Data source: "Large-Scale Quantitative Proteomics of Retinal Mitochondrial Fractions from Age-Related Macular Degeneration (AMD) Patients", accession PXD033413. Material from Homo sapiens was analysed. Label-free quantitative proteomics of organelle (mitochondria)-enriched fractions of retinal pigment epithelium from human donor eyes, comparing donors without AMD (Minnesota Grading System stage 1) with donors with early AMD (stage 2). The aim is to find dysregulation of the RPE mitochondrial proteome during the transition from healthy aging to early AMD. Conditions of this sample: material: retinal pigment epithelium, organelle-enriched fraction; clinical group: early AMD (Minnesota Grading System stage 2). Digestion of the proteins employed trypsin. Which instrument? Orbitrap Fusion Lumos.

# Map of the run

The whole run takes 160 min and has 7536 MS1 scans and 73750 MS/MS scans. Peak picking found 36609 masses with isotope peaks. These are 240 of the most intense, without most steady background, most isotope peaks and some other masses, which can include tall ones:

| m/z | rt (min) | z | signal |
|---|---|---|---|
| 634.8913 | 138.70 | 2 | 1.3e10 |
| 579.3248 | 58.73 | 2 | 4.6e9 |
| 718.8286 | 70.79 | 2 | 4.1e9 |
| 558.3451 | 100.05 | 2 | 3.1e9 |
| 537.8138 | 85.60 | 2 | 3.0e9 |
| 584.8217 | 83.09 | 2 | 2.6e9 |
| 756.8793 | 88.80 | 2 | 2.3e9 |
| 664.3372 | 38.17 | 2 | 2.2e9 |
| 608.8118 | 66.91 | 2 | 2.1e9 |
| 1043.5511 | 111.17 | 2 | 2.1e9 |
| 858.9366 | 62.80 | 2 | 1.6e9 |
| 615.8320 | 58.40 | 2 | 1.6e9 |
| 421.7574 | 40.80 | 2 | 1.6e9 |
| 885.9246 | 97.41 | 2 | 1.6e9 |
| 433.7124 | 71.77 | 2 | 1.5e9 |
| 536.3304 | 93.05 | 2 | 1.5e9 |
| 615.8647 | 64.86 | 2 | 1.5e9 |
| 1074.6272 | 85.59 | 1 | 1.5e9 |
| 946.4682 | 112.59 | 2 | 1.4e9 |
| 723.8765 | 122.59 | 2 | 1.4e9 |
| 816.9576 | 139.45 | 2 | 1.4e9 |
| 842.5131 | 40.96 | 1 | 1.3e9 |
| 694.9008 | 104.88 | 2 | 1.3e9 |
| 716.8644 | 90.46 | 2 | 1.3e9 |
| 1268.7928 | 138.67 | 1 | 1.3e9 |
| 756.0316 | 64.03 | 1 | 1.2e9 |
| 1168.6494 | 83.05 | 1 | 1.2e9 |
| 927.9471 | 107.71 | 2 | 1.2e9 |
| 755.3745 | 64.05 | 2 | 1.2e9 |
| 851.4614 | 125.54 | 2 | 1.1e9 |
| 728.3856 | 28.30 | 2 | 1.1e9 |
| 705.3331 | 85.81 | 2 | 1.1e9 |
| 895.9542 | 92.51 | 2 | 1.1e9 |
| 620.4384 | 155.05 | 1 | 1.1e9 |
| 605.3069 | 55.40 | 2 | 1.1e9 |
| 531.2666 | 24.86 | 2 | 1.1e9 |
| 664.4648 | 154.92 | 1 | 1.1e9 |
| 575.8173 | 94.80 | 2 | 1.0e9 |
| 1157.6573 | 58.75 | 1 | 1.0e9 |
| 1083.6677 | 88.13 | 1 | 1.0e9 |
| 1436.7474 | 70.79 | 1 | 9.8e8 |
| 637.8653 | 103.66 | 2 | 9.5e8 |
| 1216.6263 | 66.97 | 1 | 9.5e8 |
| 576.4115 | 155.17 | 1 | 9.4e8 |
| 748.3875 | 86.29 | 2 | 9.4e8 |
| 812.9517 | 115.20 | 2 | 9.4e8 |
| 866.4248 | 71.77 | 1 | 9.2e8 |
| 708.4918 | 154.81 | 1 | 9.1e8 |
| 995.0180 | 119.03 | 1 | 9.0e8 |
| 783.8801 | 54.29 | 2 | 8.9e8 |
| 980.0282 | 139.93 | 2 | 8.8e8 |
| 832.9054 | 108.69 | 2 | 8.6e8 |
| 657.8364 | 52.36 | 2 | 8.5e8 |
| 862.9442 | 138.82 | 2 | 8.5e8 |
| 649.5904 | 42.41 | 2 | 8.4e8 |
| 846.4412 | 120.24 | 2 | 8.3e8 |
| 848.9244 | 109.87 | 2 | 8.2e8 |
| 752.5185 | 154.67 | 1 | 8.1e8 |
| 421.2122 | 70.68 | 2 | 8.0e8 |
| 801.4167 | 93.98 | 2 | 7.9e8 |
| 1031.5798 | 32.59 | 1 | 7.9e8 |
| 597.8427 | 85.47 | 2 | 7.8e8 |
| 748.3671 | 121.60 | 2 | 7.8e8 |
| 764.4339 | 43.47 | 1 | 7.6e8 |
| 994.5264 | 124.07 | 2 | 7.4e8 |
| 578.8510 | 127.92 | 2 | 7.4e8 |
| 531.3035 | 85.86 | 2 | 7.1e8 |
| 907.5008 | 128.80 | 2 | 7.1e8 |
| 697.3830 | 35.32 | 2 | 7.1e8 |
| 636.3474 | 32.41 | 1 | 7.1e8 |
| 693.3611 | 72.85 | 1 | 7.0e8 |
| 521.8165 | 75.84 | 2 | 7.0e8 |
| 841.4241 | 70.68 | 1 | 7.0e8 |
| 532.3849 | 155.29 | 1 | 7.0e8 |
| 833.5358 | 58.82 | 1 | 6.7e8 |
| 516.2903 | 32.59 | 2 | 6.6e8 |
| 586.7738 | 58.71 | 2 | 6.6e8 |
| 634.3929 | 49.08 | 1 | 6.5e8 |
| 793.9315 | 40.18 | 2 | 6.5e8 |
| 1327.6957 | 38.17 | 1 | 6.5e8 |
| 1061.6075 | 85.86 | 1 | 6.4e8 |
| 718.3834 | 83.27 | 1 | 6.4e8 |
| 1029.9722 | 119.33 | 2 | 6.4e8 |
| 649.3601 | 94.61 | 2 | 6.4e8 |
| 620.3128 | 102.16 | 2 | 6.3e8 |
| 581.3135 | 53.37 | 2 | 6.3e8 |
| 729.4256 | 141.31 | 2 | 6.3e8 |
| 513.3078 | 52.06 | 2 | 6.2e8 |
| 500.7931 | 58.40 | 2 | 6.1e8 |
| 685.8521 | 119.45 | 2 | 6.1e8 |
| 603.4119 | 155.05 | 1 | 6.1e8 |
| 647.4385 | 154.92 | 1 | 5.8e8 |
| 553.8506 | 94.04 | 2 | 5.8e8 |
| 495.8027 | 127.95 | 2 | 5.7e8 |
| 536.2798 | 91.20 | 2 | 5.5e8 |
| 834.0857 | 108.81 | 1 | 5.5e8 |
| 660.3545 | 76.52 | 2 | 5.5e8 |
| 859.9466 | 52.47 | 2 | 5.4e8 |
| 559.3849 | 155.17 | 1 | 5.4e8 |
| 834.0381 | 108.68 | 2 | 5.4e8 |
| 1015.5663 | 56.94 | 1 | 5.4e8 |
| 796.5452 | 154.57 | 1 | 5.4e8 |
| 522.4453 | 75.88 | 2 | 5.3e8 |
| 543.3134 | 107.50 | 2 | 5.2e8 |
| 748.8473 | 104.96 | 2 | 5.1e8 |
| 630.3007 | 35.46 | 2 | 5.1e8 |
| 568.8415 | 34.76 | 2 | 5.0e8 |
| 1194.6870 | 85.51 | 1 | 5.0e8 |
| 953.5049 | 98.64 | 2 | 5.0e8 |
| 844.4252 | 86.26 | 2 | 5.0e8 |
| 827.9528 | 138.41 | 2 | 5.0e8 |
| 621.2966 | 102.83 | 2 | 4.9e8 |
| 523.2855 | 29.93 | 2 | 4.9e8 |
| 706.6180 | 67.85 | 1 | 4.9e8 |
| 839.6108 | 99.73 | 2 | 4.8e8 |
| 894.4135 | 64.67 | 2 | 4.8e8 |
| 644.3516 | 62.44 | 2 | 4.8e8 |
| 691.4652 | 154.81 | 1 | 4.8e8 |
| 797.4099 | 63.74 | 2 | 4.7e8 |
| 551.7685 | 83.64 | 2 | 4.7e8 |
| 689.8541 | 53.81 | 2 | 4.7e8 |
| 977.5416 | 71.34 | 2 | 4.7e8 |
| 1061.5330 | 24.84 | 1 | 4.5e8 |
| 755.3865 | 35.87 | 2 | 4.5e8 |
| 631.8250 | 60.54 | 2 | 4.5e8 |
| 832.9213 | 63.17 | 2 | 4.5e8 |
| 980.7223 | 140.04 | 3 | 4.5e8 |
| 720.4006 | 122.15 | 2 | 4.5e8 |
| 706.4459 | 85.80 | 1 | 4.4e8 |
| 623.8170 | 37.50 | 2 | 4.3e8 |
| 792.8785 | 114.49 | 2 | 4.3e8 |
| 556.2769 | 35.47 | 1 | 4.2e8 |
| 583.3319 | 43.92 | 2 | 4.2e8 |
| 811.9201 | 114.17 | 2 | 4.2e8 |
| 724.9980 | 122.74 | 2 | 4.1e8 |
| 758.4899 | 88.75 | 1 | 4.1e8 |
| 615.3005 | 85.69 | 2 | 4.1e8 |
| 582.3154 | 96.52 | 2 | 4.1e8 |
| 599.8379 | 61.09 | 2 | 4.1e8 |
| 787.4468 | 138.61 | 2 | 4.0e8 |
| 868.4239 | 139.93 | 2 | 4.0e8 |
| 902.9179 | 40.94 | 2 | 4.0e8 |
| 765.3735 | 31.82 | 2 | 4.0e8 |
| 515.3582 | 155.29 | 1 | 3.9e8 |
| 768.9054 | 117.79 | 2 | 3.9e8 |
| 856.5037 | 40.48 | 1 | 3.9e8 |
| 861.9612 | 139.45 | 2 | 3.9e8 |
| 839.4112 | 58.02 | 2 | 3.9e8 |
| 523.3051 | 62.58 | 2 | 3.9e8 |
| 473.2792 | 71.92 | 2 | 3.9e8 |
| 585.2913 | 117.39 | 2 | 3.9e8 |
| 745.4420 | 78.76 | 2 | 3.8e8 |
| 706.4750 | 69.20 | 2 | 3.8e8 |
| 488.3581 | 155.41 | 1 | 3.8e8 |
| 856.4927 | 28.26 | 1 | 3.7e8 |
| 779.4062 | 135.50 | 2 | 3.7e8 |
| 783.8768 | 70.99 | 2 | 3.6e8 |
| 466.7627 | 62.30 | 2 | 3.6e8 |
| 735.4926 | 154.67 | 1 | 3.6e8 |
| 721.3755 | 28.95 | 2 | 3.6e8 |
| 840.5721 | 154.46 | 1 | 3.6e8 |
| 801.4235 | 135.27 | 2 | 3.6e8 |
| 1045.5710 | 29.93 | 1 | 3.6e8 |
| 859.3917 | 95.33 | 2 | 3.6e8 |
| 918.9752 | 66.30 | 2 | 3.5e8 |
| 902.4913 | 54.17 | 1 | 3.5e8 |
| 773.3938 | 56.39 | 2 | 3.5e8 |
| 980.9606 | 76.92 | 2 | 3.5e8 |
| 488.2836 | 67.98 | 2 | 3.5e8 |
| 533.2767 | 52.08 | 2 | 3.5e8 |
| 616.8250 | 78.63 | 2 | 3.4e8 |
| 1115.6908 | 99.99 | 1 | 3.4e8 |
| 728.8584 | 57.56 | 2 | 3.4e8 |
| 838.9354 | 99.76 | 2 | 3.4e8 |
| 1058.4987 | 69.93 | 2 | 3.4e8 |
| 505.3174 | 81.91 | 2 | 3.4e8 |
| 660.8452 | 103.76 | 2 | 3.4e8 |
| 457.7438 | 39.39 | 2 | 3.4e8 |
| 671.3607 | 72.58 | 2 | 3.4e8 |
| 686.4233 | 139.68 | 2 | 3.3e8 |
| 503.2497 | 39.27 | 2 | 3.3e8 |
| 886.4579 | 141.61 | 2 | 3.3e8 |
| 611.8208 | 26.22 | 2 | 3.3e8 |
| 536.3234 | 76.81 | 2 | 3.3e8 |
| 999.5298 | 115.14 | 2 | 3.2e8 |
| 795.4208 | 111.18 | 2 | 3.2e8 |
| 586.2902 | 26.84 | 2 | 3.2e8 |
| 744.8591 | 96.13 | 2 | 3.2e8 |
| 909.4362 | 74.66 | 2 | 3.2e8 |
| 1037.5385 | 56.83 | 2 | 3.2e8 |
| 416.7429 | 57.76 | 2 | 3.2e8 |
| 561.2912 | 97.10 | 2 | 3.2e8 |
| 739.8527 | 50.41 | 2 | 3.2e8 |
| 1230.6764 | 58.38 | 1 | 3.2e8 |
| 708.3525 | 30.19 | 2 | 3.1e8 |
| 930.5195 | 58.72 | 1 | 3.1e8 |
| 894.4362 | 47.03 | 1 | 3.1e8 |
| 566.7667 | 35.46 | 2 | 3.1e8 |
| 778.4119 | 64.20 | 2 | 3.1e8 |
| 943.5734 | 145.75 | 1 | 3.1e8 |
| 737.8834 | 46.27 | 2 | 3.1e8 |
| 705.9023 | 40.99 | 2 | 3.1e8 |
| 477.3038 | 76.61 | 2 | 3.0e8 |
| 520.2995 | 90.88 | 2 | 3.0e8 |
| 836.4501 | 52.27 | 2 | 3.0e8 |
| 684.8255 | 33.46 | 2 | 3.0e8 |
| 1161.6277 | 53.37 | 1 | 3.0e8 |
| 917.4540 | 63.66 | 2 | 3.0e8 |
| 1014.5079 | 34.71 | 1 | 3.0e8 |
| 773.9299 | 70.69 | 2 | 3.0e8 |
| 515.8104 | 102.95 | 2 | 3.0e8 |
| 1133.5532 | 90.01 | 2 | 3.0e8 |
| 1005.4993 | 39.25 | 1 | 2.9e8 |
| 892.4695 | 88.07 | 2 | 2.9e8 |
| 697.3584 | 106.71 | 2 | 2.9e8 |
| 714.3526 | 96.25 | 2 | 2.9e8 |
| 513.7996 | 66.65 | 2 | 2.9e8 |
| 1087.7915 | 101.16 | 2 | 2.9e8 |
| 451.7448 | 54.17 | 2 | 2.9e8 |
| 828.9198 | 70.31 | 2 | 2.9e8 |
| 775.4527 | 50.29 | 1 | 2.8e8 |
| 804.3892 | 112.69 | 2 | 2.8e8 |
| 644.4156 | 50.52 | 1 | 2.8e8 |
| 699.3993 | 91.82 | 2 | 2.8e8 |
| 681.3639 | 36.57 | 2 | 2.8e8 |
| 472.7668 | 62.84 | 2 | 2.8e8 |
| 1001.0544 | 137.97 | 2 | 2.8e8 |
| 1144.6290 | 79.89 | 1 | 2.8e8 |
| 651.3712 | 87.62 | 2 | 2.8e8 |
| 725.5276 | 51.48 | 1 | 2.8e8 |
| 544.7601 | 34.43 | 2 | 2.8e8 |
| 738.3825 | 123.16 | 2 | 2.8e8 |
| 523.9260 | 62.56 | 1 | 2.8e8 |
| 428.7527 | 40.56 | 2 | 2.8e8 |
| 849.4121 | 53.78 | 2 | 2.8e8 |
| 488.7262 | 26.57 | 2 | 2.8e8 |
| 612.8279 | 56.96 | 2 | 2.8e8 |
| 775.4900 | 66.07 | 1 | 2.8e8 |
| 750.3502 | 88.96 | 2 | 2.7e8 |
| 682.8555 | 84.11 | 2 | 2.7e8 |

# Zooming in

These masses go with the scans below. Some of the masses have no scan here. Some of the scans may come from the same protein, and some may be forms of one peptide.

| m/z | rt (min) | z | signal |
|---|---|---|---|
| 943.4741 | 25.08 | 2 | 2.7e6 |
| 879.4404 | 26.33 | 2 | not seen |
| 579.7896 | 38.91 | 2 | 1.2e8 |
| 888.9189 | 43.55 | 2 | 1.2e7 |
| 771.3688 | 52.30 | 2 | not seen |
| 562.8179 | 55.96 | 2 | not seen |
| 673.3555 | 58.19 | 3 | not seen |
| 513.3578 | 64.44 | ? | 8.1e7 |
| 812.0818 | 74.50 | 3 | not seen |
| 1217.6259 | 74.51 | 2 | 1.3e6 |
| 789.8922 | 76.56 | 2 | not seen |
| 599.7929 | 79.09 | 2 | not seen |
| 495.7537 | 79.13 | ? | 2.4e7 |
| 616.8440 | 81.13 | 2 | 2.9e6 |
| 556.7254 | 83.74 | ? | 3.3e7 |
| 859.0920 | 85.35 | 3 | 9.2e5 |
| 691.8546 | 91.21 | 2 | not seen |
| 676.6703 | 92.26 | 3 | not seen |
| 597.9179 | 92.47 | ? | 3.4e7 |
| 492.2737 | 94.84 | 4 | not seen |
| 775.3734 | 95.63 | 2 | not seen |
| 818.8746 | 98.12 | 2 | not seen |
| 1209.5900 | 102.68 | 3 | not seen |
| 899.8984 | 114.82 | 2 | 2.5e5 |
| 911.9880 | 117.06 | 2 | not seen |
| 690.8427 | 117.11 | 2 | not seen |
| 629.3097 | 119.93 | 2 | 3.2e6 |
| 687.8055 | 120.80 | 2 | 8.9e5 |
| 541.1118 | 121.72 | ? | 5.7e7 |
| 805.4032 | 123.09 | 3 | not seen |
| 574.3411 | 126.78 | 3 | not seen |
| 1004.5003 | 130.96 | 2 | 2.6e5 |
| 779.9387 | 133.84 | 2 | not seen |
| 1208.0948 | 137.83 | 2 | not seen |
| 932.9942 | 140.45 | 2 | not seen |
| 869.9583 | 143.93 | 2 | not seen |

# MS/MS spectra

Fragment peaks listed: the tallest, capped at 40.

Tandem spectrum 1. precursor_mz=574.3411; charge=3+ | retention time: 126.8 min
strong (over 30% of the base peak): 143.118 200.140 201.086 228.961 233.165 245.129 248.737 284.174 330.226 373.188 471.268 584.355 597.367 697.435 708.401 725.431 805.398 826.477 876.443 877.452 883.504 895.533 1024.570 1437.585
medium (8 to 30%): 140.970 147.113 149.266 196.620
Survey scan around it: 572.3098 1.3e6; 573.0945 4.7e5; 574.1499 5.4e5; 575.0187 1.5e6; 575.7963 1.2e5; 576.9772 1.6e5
Ion assignments:
y1 147.113
y2 284.174
y5 597.367
y6 725.431
y8 895.533
y9 1024.570
b4 471.268
b5 584.355
b6 697.435
b7 826.477
b8 883.504
y6-NH3 708.401
Best match: KWVGILEGLQSILHK
Confidence: 99%
Protein: Serine/threonine-protein kinase MRCK beta (CDC42BPB, Q9Y5S2)

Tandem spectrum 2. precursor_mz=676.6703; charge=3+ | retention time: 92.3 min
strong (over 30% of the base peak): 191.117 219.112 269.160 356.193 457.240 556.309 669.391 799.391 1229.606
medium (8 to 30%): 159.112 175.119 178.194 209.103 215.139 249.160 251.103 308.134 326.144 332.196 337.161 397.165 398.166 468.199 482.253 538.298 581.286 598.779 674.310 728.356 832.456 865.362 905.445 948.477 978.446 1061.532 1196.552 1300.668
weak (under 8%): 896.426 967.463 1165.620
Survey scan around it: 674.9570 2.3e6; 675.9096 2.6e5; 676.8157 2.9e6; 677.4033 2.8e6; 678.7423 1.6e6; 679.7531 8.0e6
Ion assignments:
y2 269.160
y3 356.193
y4 457.240
y5 556.309
y6 669.391
y7 832.456
y9 1061.532
y11 1229.606
y16^2 905.445
b2 219.112
b3 332.196
b6 728.356
b7 799.391
b11 1196.552
b11^2 598.779
y5-H2O 538.298
a2 191.117
internal HA 209.103
internal TSH-H2O 308.134
internal TSH 326.144
internal QHA 337.161
internal MQH 397.165
internal PAND 398.166
internal MQHA 468.199
internal PANDYL 674.310
Best match: AFLMQHAPANDYLVTSHI
Confidence: 99%
Protein: Lon protease homolog, mitochondrial (LONP1, P36776)

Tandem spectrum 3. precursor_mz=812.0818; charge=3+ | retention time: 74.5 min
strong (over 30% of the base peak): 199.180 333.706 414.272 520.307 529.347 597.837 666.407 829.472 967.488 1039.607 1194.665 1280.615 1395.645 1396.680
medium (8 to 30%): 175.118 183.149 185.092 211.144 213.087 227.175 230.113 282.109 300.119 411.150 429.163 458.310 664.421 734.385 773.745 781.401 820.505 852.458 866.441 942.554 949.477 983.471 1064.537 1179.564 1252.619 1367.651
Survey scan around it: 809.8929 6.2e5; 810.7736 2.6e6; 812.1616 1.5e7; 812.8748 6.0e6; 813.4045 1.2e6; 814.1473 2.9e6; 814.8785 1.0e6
Ion assignments:
y1 175.118
y4 458.310
y5 529.347
y6 666.407
y6^2 333.706
y7 829.472
y8 942.554
y9 1039.607
y9^2 520.307
y13^2 734.385
y21^3 773.745
b2 213.087
b3 300.119
b4 429.163
b8 866.441
b9 967.488
b10 1064.537
b11 1179.564
b13 1395.645
b3-H2O 282.109
b4-H2O 411.150
b9-H2O 949.477
a2 185.092
a13 1367.651
internal PL-CO 183.149
internal PL 211.144
Best match: DPSEARPLTPDSEPLYHAVIAR
Confidence: 99%
Protein: Arylsulfatase D (ARSD, P51689)

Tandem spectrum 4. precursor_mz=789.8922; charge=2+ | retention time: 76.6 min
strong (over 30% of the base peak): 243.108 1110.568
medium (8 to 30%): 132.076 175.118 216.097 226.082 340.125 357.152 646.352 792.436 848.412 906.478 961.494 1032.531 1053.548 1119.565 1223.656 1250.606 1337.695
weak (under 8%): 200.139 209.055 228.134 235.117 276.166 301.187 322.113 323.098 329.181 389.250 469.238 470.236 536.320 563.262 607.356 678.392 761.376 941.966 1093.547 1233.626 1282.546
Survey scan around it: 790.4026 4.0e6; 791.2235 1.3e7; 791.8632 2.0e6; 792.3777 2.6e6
Ion assignments:
y1 175.118
y5 646.352
y6 761.376
y7 848.412
y8 961.494
y9 1032.531
y10 1119.565
y11 1250.606
b3 216.097
b4 329.181
a4 301.187
Best match: SGAIMSALSDTEIQR
Confidence: 99%
Protein: Liprin-alpha-1 (PPFIA1, Q13136) (or a close relative)

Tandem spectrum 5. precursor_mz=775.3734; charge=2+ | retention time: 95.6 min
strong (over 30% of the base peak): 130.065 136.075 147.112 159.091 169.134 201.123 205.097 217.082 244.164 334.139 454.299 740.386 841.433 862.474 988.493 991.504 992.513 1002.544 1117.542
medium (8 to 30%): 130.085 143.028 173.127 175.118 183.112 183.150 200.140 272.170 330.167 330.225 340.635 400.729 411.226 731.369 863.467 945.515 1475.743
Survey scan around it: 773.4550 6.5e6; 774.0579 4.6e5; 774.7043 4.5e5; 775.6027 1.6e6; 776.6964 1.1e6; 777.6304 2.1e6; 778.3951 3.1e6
Ion assignments:
y1 147.112
y3 411.226
y6 740.386
y7 841.433
y8 988.493
y9 1117.542
b2 205.097
b3 334.139
y1-NH3 130.085
internal SLE 330.167
Y immonium 136.075
Best match: FGEVEFTSLETYK
Confidence: 99%
Protein: D-beta-hydroxybutyrate dehydrogenase, mitochondrial (BDH1, Q02338)

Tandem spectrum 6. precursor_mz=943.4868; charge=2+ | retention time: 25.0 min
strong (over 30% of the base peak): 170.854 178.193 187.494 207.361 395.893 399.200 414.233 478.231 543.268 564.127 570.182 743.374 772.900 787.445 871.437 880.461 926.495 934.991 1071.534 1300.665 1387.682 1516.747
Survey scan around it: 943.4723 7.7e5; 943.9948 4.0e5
Ion assignments:
y5 543.268
y7 743.374
y8 871.437
y10 1071.534
y12 1300.665
y13 1387.682
y14 1516.747
precursor-NH3^2 934.991
Best match: KLQESTQTVQSLHGSSR
Confidence: 90%
Protein: Serine/threonine-protein kinase MRCK beta (CDC42BPB, Q9Y5S2)

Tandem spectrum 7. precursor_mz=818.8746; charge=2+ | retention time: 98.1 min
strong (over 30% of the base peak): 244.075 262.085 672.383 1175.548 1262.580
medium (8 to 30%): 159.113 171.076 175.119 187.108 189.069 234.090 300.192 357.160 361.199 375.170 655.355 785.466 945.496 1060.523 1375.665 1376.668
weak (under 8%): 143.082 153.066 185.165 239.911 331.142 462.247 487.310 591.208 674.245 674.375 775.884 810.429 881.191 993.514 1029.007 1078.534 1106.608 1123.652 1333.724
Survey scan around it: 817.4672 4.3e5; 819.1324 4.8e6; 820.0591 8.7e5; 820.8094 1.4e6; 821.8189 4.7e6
Ion assignments:
y1 175.119
y2 361.199
y3 462.247
y5 672.383
y6 785.466
y7 945.496
y8 1060.523
y9 1175.548
y10 1262.580
y11 1375.665
b2 262.085
b3 375.170
y5-NH3 655.355
b2-H2O 244.075
b3-H2O 357.160
b6-H2O 674.245
a2 234.090
y11 iso1 1376.668
Best match: C(cam)TLSDDC(cam)IPLTWR
Confidence: 99%
Protein: CD320 antigen (CD320, Q9NPF0)

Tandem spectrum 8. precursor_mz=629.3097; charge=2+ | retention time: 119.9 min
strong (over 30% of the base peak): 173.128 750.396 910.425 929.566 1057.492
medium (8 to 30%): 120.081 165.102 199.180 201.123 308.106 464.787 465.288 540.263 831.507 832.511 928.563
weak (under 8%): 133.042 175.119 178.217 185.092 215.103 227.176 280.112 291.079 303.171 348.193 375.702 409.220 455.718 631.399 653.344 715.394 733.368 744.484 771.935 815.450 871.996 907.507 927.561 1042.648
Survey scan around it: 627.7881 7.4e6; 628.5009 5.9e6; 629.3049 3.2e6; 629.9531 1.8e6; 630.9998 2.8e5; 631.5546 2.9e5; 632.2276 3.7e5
Ion assignments:
y1 175.119
y3 409.220
y4 540.263
y5 653.344
y6 750.396
y6^2 375.702
y7 910.425
y7^2 455.718
y8 1057.492
b2 201.123
b3 348.193
y6-NH3 733.368
a2 173.128
internal FC(cam)-CO 280.112
internal FC(cam) 308.106
F immonium 120.081
C(cam) immonium 133.042
Best match: SIFC(cam)PLMSFR
Confidence: 99%
Protein: WD repeat-containing protein 13 (WDR13, Q9H1Z4)

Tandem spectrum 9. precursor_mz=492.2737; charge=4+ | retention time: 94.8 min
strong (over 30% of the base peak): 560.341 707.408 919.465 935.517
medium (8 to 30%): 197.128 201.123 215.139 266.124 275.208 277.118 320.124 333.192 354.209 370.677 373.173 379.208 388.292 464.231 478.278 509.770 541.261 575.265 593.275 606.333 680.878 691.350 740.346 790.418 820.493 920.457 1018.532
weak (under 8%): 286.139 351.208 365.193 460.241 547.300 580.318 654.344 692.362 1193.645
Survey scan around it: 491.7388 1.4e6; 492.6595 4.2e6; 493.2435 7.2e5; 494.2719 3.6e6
Ion assignments:
y2 275.208
y3 388.292
y5 560.341
y6 707.408
y6^2 354.209
y7 820.493
y8 935.517
y13^2 680.878
y17^3 580.318
b7 606.333
internal GAH 266.124
internal GLD 286.139
internal FGD 320.124
internal VGAH 365.193
internal SGLD 373.173
internal GAHL 379.208
internal PASGLD 541.261
Best match: GAVGAHLPASGLDIFGDLKK
Confidence: 90%
Protein: Signal peptidase complex catalytic subunit SEC11C (SEC11C, Q9BY50)

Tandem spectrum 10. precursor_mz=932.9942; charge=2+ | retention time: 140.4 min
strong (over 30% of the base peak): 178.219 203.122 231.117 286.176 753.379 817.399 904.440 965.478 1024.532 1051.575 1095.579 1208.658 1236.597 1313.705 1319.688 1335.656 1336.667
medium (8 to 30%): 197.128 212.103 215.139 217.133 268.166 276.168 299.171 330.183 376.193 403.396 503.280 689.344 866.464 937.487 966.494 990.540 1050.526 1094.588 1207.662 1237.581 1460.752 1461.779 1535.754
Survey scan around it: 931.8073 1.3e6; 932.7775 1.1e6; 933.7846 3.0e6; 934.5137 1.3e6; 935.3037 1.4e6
Ion assignments:
y4 503.280
y6 753.379
y7 866.464
y8 937.487
y9 1024.532
y10 1095.579
y11 1208.658
b2 231.117
b3 330.183
y12-NH3 1319.688
b11-H2O 1094.588
a2 203.122
internal VAQ 299.171
Best match: MVVAQQLASALSYLENK
Confidence: 99%
Protein: Non-receptor tyrosine-protein kinase TYK2 (TYK2, P29597)

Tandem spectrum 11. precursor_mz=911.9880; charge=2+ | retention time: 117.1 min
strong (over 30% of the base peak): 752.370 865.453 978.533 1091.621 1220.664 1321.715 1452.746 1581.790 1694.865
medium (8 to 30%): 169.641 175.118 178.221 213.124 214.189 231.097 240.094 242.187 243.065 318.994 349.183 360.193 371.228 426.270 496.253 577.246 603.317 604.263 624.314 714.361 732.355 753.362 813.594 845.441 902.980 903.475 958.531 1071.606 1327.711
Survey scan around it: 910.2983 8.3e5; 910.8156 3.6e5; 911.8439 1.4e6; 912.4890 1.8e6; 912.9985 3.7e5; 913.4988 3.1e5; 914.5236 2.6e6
Ion assignments:
y1 175.118
y3 349.183
y4 496.253
y5 624.314
y6 752.370
y7 865.453
y8 978.533
y9 1091.621
y10 1220.664
y11 1321.715
y12 1452.746
y13 1581.790
y14 1694.865
b2 242.187
b3 371.228
b5 603.317
b6 732.355
b7 845.441
b8 958.531
b9 1071.606
b11 1327.711
b6-H2O 714.361
a2 214.189
precursor-H2O^2 902.980
precursor-NH3^2 903.475
internal TE 231.097
Best match: KLEMTELLLQQFSSR
Confidence: 99%
Protein: Golgin subfamily A member 2 (GOLGA2, Q08379)

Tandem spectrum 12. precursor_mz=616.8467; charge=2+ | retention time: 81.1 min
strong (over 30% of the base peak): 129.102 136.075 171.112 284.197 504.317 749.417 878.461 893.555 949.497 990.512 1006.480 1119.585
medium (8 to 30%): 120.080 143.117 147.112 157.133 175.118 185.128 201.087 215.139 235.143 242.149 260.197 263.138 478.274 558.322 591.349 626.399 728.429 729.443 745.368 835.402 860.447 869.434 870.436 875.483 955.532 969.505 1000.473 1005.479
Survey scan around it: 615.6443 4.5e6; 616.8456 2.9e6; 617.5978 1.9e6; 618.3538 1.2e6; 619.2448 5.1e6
Ion assignments:
y1 147.112
y2 260.197
y4 504.317
y5 591.349
y7 749.417
y8 878.461
y9 949.497
b2 171.112
b3 284.197
y1-H2O 129.102
y8-H2O 860.447
a2 143.117
internal LA-CO 157.133
internal LA 185.128
internal AE 201.087
internal GLA 242.149
F immonium 120.080
Best match: LGLAEGTSPFIK
Confidence: 99%
Protein: Non-receptor tyrosine-protein kinase TYK2 (TYK2, P29597)

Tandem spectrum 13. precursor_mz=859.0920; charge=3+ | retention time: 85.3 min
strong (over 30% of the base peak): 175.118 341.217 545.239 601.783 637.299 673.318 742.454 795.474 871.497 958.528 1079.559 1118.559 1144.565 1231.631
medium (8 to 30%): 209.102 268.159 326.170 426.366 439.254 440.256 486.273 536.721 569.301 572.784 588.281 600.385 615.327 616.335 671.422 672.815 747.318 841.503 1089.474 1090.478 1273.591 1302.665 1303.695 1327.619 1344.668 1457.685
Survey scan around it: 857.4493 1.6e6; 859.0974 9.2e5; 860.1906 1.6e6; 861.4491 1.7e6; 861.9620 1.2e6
Ion assignments:
y1 175.118
y5 600.385
y6 671.422
y7 742.454
y8 871.497
y9 958.528
y10 1118.559
y11 1231.631
y11^2 616.335
y12 1302.665
b7 747.318
b11 1089.474
b11^2 545.239
b12^2 601.783
b13 1273.591
b13^2 637.299
b14^2 672.815
b15 1457.685
b11-NH3^2 536.721
b14-NH3 1327.619
b11 iso1 1090.478
Best match: ANETHGHVGADLAALC(cam)SEAALQAIR
Confidence: 99%
Protein: Transitional endoplasmic reticulum ATPase (VCP, P55072)

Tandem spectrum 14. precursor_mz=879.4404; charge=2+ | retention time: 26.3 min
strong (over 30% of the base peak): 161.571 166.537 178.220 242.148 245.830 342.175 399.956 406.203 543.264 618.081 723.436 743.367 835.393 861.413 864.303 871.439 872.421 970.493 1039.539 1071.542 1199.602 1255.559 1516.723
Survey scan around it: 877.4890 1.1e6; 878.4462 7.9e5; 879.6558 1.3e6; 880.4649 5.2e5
Relative to scan 6, this peptide measures about 128.09 Da lighter. The peaks in common include scan 6's y5, y7, y8, y10 and y14.
Ion assignments:
y4 406.203
y5 543.264
y7 743.367
y8 871.439
y9 970.493
y10 1071.542
y11 1199.602
y14 1516.723
b2 242.148
Best match: LQESTQTVQSLHGSSR
Confidence: 99%
Protein: Serine/threonine-protein kinase MRCK beta (CDC42BPB, Q9Y5S2)

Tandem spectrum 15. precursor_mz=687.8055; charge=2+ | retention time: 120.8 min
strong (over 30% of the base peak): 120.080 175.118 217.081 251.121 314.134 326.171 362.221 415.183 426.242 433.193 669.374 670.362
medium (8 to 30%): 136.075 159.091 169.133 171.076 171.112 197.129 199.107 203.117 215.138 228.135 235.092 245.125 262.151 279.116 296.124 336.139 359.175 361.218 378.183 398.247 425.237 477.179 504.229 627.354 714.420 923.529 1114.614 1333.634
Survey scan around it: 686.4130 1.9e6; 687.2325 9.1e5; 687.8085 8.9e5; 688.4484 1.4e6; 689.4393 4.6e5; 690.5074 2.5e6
Ion assignments:
y2 235.092
y3 336.139
y4 433.193
y5 504.229
b2 279.116
b3 378.183
y2-H2O 217.081
y4-H2O 415.183
a2 251.121
internal PTD-H2O 296.124
internal PTD 314.134
internal MVQ 359.175
F immonium 120.080
Best match: FMVQSMFAPTDT
Confidence: 99%
Protein: Vesicle-associated membrane protein-associated protein B/C (VAPB, O95292)

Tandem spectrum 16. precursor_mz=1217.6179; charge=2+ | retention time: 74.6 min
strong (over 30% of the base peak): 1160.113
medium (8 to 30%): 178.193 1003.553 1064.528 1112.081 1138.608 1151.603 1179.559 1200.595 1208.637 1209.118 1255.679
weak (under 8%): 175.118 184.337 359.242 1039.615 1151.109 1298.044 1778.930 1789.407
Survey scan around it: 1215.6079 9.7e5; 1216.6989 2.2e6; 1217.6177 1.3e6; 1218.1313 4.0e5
The same neutral mass as scan 3, in a different charge state and at about the same time. Recurring here: scan 3's b10, b11, y1 and y9.
Ion assignments:
y1 175.118
y3 359.242
y9 1039.615
y11 1255.679
y16 1778.930
y18^2 1003.553
y21^2 1160.113
b10 1064.528
b11 1179.559
y10-NH3 1151.603
y21-H2O^2 1151.109
precursor-H2O^2 1208.637
precursor-NH3^2 1209.118
Best match: DPSEARPLTPDSEPLYHAVIAR
Confidence: 90%
Protein: Arylsulfatase D (ARSD, P51689)

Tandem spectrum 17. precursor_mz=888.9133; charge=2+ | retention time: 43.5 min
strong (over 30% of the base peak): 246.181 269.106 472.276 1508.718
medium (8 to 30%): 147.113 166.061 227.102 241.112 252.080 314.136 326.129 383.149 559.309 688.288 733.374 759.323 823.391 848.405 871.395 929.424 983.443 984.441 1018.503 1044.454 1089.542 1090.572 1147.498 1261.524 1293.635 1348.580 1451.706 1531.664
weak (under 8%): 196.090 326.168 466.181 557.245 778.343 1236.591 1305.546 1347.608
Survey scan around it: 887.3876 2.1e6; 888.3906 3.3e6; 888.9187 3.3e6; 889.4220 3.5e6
Ion assignments:
y1 147.113
y2 246.181
y4 472.276
y5 559.309
y7 733.374
y8 848.405
y10 1018.503
y11 1089.542
y13 1293.635
y15 1451.706
y16 1508.718
y17^2 823.391
b2 269.106
b3 326.129
b4 383.149
b7 688.288
b8 759.323
b10 929.424
b11 1044.454
b14 1305.546
b16 1531.664
b5-H2O 466.181
b12-H2O^2 557.245
a2 241.112
internal PE 227.102
internal SPE 314.136
internal PEV 326.168
Best match: MHGGTGFAGIDSSSPEVK
Confidence: 99%
Protein: Poly(rC)-binding protein 1 (PCBP1, Q15365)

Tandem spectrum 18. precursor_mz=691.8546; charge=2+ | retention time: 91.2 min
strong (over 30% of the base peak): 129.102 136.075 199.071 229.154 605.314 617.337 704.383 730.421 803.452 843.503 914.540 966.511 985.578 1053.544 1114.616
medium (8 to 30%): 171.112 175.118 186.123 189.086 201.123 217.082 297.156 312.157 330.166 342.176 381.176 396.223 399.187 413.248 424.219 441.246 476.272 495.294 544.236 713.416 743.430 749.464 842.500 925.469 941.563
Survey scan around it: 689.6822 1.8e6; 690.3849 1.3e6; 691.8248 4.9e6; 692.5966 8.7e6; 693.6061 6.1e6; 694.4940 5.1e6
Ion assignments:
y4 476.272
y5 605.314
y6 704.383
y7 803.452
y8 966.511
y9 1053.544
b2 217.082
b3 330.166
y1-H2O 129.102
b2-H2O 199.071
b3-H2O 312.157
b4-H2O 399.187
a2 189.086
Y immonium 136.075
Best match: ESLSYVVESIEK
Confidence: 99%
Protein: Rho GTPase-activating protein 35 (ARHGAP35, Q9NRY4)
Probable co-eluting peptide: LGVEAALINTNLR/2 at m/z 692.40, with b2 171.112, y1 175.118, y5 617.337, y6 730.421, y7 843.503, y8 914.540, y9 985.578, y10 1114.616

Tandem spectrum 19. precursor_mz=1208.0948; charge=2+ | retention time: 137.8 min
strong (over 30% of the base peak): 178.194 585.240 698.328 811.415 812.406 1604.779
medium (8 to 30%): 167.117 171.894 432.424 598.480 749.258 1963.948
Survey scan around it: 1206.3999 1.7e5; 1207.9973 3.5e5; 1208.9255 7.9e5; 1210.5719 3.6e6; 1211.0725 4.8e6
Ion assignments:
y15 1604.779
b5 585.240
b6 698.328
b7 811.415
Best match: N(deam)GQHFIIPQMADSSLDLSELAK
Confidence: 55%
Protein: ARF GTPase-activating protein GIT2 (GIT2, Q14161), if the peptide is right

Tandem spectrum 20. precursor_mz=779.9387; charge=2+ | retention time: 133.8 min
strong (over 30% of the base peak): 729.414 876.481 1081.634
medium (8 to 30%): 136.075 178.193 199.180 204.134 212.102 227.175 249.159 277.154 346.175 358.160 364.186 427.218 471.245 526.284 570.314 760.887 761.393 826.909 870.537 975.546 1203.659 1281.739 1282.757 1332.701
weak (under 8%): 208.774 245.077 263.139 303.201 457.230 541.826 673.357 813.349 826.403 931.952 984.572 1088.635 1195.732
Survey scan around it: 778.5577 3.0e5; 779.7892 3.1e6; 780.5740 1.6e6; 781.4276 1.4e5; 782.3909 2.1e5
Ion assignments:
y2 204.134
y3 303.201
y7 729.414
y8 876.481
y9 975.546
y10 1088.635
y11 1203.659
y12 1332.701
b2 227.175
b4 471.245
a2 199.180
internal LED 358.160
internal PSEI 427.218
internal EDLV 457.230
internal PSEIV 526.284
Best match: ILEDLVFPSEIVGK
Confidence: 99%
Protein: Small ribosomal subunit protein eS7 (RPS7, P62081)

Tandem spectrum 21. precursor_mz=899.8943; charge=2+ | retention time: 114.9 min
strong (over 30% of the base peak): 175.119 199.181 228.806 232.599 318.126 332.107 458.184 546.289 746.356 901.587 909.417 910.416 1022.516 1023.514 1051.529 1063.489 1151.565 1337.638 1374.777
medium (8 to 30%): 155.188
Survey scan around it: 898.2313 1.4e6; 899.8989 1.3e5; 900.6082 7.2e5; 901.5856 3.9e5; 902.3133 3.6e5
Ion assignments:
y1 175.119
y5 746.356
y6 909.417
y7 1022.516
b3 332.107
Best match: DDTMWQLYEWQQR
Confidence: 90%
Protein: Pleckstrin homology domain-containing family A member 5 (PLEKHA5, Q9HAU0)

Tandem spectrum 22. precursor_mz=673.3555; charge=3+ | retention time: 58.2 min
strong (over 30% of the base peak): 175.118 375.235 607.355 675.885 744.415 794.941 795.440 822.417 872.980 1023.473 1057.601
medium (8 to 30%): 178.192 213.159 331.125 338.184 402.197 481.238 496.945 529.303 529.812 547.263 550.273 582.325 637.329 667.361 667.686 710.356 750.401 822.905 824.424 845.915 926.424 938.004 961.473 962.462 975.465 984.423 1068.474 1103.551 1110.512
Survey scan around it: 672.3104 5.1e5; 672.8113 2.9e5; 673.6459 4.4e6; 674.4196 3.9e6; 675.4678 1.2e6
Ion assignments:
y1 175.118
y3 375.235
y5 637.329
y6 750.401
y9 1057.601
y9^2 529.303
y10^2 607.355
y11^2 675.885
y12^2 744.415
y13^2 794.941
y15^2 872.980
y15^3 582.325
b4 331.125
b9 961.473
b9^2 481.238
b15^2 822.417
precursor-H2O^3 667.361
precursor-NH3^3 667.686
internal VTH 338.184
y13^2 iso1 795.440
Best match: SGEGVTHHRPPLLFDLSR
Confidence: 99%
Protein: Arylsulfatase D (ARSD, P51689)

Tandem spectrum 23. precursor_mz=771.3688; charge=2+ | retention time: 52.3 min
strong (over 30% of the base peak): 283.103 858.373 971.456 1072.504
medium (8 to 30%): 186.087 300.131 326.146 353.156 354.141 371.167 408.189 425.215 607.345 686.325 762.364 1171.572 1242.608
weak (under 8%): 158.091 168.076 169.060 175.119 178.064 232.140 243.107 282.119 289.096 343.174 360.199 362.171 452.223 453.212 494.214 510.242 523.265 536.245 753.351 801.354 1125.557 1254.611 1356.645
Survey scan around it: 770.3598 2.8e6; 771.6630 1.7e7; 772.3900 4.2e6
Ion assignments:
y1 175.119
y2 232.140
y3 360.199
y4 523.265
y5 686.325
y6 801.354
y7 858.373
y8 971.456
y9 1072.504
y10 1171.572
y11 1242.608
y12 1356.645
b2 186.087
b3 300.131
b4 371.167
y3-NH3 343.174
b2-H2O 168.076
b2-NH3 169.060
b3-H2O 282.119
b3-NH3 283.103
b4-H2O 353.156
b4-NH3 354.141
b5-H2O 452.223
b5-NH3 453.212
a2 158.091
precursor-H2O^2 762.364
internal GNA 243.107
Best match: QGNAVTLGDYYQGR
Confidence: 99%
Protein: Lipolysis-stimulated lipoprotein receptor (LSR, Q86X29)

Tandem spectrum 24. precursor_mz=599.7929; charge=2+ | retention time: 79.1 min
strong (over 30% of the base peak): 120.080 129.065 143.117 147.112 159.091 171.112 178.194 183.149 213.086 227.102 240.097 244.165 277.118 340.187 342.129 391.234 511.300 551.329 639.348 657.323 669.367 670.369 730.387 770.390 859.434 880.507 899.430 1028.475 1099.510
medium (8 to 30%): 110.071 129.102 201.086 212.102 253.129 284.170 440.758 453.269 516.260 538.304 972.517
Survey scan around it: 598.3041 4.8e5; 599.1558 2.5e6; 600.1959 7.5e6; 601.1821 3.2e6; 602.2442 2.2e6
Ion assignments:
y1 147.112
y2 244.165
y3 391.234
y4 538.304
y5 639.348
y6 770.390
y7 899.430
y8 1028.475
y9 1099.510
b2 171.112
y1-H2O 129.102
a2 143.117
internal AE 201.086
F immonium 120.080
Best match: VAEEMTFFPK
Confidence: 99%
Protein: Torsin-1A (TOR1A, O14656)
Probable co-eluting peptide: EQLDPDELETITMHK/3 at m/z 600.29, with y2 284.170, y4 516.260, y6 730.387, y7 859.434, y8 972.517

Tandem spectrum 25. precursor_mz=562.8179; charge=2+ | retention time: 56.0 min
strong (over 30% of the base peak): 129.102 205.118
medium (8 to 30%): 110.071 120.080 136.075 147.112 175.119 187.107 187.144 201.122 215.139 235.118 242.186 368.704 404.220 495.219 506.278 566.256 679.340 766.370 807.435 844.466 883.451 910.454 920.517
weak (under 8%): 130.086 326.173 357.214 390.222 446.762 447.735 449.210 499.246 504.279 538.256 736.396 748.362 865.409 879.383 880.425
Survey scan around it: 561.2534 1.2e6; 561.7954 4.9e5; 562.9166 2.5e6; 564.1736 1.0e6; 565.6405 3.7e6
Ion assignments:
y2 205.118
y8 883.451
y9^2 506.278
b2 242.186
b3 357.214
b6 736.396
b6^2 368.704
b7 807.435
b7^2 404.220
b8 920.517
b9^2 504.279
y2-H2O 187.107
internal DIEH 495.219
H immonium 110.071
Best match: LKDIEHALSV
Confidence: 99%
Protein: Torsin-1A (TOR1A, O14656)

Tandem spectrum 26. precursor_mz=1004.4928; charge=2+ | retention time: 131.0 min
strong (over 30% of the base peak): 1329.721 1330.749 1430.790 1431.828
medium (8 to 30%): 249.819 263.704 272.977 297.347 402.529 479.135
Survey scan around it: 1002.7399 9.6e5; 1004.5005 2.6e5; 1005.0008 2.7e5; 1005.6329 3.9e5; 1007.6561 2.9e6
Ion assignments:
y12 1329.721
y13 1430.790
b4 479.135
Best match: C(cam)C(cam)SAVTPVTILVFC(cam)GPAR
Confidence: 60%
Protein: 3'-5' RNA helicase YTHDC2 (YTHDC2, Q9H6S0), if the peptide is right

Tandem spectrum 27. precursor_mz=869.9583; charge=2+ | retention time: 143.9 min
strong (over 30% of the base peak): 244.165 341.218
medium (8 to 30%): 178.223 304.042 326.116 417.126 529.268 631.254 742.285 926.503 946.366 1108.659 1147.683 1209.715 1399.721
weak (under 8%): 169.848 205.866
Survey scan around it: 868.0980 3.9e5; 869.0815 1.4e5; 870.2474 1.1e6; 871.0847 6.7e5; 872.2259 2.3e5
Ion assignments:
y2 244.165
y3 341.218
y10 1108.659
y11 1209.715
b2 304.042
b3 417.126
b5 631.254
b8 946.366
b6-H2O 742.285
Best match: C(pyrocam)C(cam)ILTEEGLLLIPPK
Confidence: 90%
Protein: Pleckstrin homology-like domain family A member 1 (PHLDA1, Q8WV24)

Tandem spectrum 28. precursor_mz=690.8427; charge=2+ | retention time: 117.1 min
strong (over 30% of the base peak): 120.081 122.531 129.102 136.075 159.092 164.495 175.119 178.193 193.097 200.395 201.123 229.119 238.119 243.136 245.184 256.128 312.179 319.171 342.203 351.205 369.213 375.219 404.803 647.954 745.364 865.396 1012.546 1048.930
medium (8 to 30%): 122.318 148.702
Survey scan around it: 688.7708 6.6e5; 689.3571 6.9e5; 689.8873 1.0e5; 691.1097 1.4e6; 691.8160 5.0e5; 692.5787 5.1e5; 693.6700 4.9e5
Ion assignments: none made
Best match: unknown

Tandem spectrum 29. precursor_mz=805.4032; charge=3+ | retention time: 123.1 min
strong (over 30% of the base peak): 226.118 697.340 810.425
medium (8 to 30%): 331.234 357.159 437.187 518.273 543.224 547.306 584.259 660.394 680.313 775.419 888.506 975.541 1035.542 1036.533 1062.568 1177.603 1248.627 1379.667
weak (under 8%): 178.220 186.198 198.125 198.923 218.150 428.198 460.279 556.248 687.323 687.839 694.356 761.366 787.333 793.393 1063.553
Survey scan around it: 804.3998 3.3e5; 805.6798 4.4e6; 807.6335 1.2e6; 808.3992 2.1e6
Ion assignments:
y2 218.150
y3 331.234
y4 460.279
y5 547.306
y6 660.394
y7 775.419
y8 888.506
y9 975.541
y10 1062.568
y11 1177.603
y12 1248.627
y13 1379.667
b4 437.187
b5 584.259
b6 697.340
b7 810.425
b9 1035.542
b9^2 518.273
b6-NH3 680.313
b7-NH3 793.393
internal PQ-CO 198.125
internal PQ 226.118
internal PQM 357.159
internal PQMA 428.198
internal PQMAD 543.224
Best match: NGQHFIIPQMADSSLDLSELAK
Confidence: 99%
Protein: ARF GTPase-activating protein GIT2 (GIT2, Q14161)

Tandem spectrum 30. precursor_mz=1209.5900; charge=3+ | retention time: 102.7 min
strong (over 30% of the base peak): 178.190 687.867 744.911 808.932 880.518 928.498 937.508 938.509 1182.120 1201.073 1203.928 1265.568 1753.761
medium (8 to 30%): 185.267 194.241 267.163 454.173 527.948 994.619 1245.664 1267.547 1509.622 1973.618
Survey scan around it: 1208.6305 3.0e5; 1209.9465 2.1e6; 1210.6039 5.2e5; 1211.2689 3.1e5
Ion assignments:
y12 1265.568
y14 1509.622
y16 1753.761
b8 880.518
b12^2 687.867
b14^2 808.932
b16^2 937.508
b16-H2O^2 928.498
Best match: LLRPSLAELHDELEKEPFEDGFANGEESTPTR
Confidence: 60%
Protein: Solute carrier family 12 member 2 (SLC12A2, P55011), if the peptide is right

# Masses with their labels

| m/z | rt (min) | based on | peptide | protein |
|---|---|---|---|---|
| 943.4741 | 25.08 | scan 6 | KLQESTQTVQSLHGSSR | CDC42BPB |
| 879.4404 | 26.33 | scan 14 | LQESTQTVQSLHGSSR | CDC42BPB |
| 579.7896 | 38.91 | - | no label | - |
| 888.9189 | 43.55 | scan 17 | MHGGTGFAGIDSSSPEVK | PCBP1 |
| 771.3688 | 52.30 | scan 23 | QGNAVTLGDYYQGR | LSR |
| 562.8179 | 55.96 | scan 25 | LKDIEHALSV | TOR1A |
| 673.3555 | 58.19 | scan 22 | SGEGVTHHRPPLLFDLSR | ARSD |
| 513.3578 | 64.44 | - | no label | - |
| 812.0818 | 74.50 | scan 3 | DPSEARPLTPDSEPLYHAVIAR | ARSD |
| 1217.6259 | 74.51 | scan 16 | DPSEARPLTPDSEPLYHAVIAR | ARSD |
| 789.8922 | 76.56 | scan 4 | SGAIMSALSDTEIQR | PPFIA1 (or a close relative) |
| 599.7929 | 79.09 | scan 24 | VAEEMTFFPK | TOR1A |
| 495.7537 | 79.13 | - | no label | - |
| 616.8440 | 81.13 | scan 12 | LGLAEGTSPFIK | TYK2 |
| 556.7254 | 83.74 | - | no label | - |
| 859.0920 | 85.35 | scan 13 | ANETHGHVGADLAALC(cam)SEAALQAIR | VCP |
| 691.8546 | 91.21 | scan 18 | ESLSYVVESIEK | ARHGAP35 |
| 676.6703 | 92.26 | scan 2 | AFLMQHAPANDYLVTSHI | LONP1 |
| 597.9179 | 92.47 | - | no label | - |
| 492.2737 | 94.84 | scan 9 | GAVGAHLPASGLDIFGDLKK | SEC11C |
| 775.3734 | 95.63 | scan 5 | FGEVEFTSLETYK | BDH1 |
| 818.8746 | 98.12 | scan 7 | C(cam)TLSDDC(cam)IPLTWR | CD320 |
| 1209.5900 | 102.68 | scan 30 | LLRPSLAELHDELEKEPFEDGFANGEESTPTR (uncertain) | SLC12A2, if the peptide is right |
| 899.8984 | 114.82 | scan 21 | DDTMWQLYEWQQR | PLEKHA5 |
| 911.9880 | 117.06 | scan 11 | KLEMTELLLQQFSSR | GOLGA2 |
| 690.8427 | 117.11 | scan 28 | no label | - |
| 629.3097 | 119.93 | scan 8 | SIFC(cam)PLMSFR | WDR13 |
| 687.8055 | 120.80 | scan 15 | FMVQSMFAPTDT | VAPB |
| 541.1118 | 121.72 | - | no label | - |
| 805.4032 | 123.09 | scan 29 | NGQHFIIPQMADSSLDLSELAK | GIT2 |
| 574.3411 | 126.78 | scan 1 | KWVGILEGLQSILHK | CDC42BPB |
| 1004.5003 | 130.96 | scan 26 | C(cam)C(cam)SAVTPVTILVFC(cam)GPAR (uncertain) | YTHDC2, if the peptide is right |
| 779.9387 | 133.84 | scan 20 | ILEDLVFPSEIVGK | RPS7 |
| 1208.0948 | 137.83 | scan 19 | N(deam)GQHFIIPQMADSSLDLSELAK (uncertain) | GIT2, if the peptide is right |
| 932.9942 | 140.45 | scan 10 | MVVAQQLASALSYLENK | TYK2 |
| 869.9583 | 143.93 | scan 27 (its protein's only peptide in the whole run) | C(pyrocam)C(cam)ILTEEGLLLIPPK | PHLDA1 (rests on one peptide) |

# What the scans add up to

- Scans 1, 6 and 14: 3 peptides of Serine/threonine-protein kinase MRCK beta (CDC42BPB, Q9Y5S2). These scans cover residues 460-476 and 1204-1218 of its 1711 residues.
- Scans 3, 16 and 22: 2 peptides of Arylsulfatase D (ARSD, P51689). These scans cover residues 504-543 of its 593 residues.
- Scans 10 and 12: 2 peptides of Non-receptor tyrosine-protein kinase TYK2 (TYK2, P29597). These scans cover residues 712-728 and 745-756 of its 1187 residues.
- Scans 24 and 25: 2 peptides of Torsin-1A (TOR1A, O14656). These scans cover residues 233-242 and 300-309 of its 332 residues.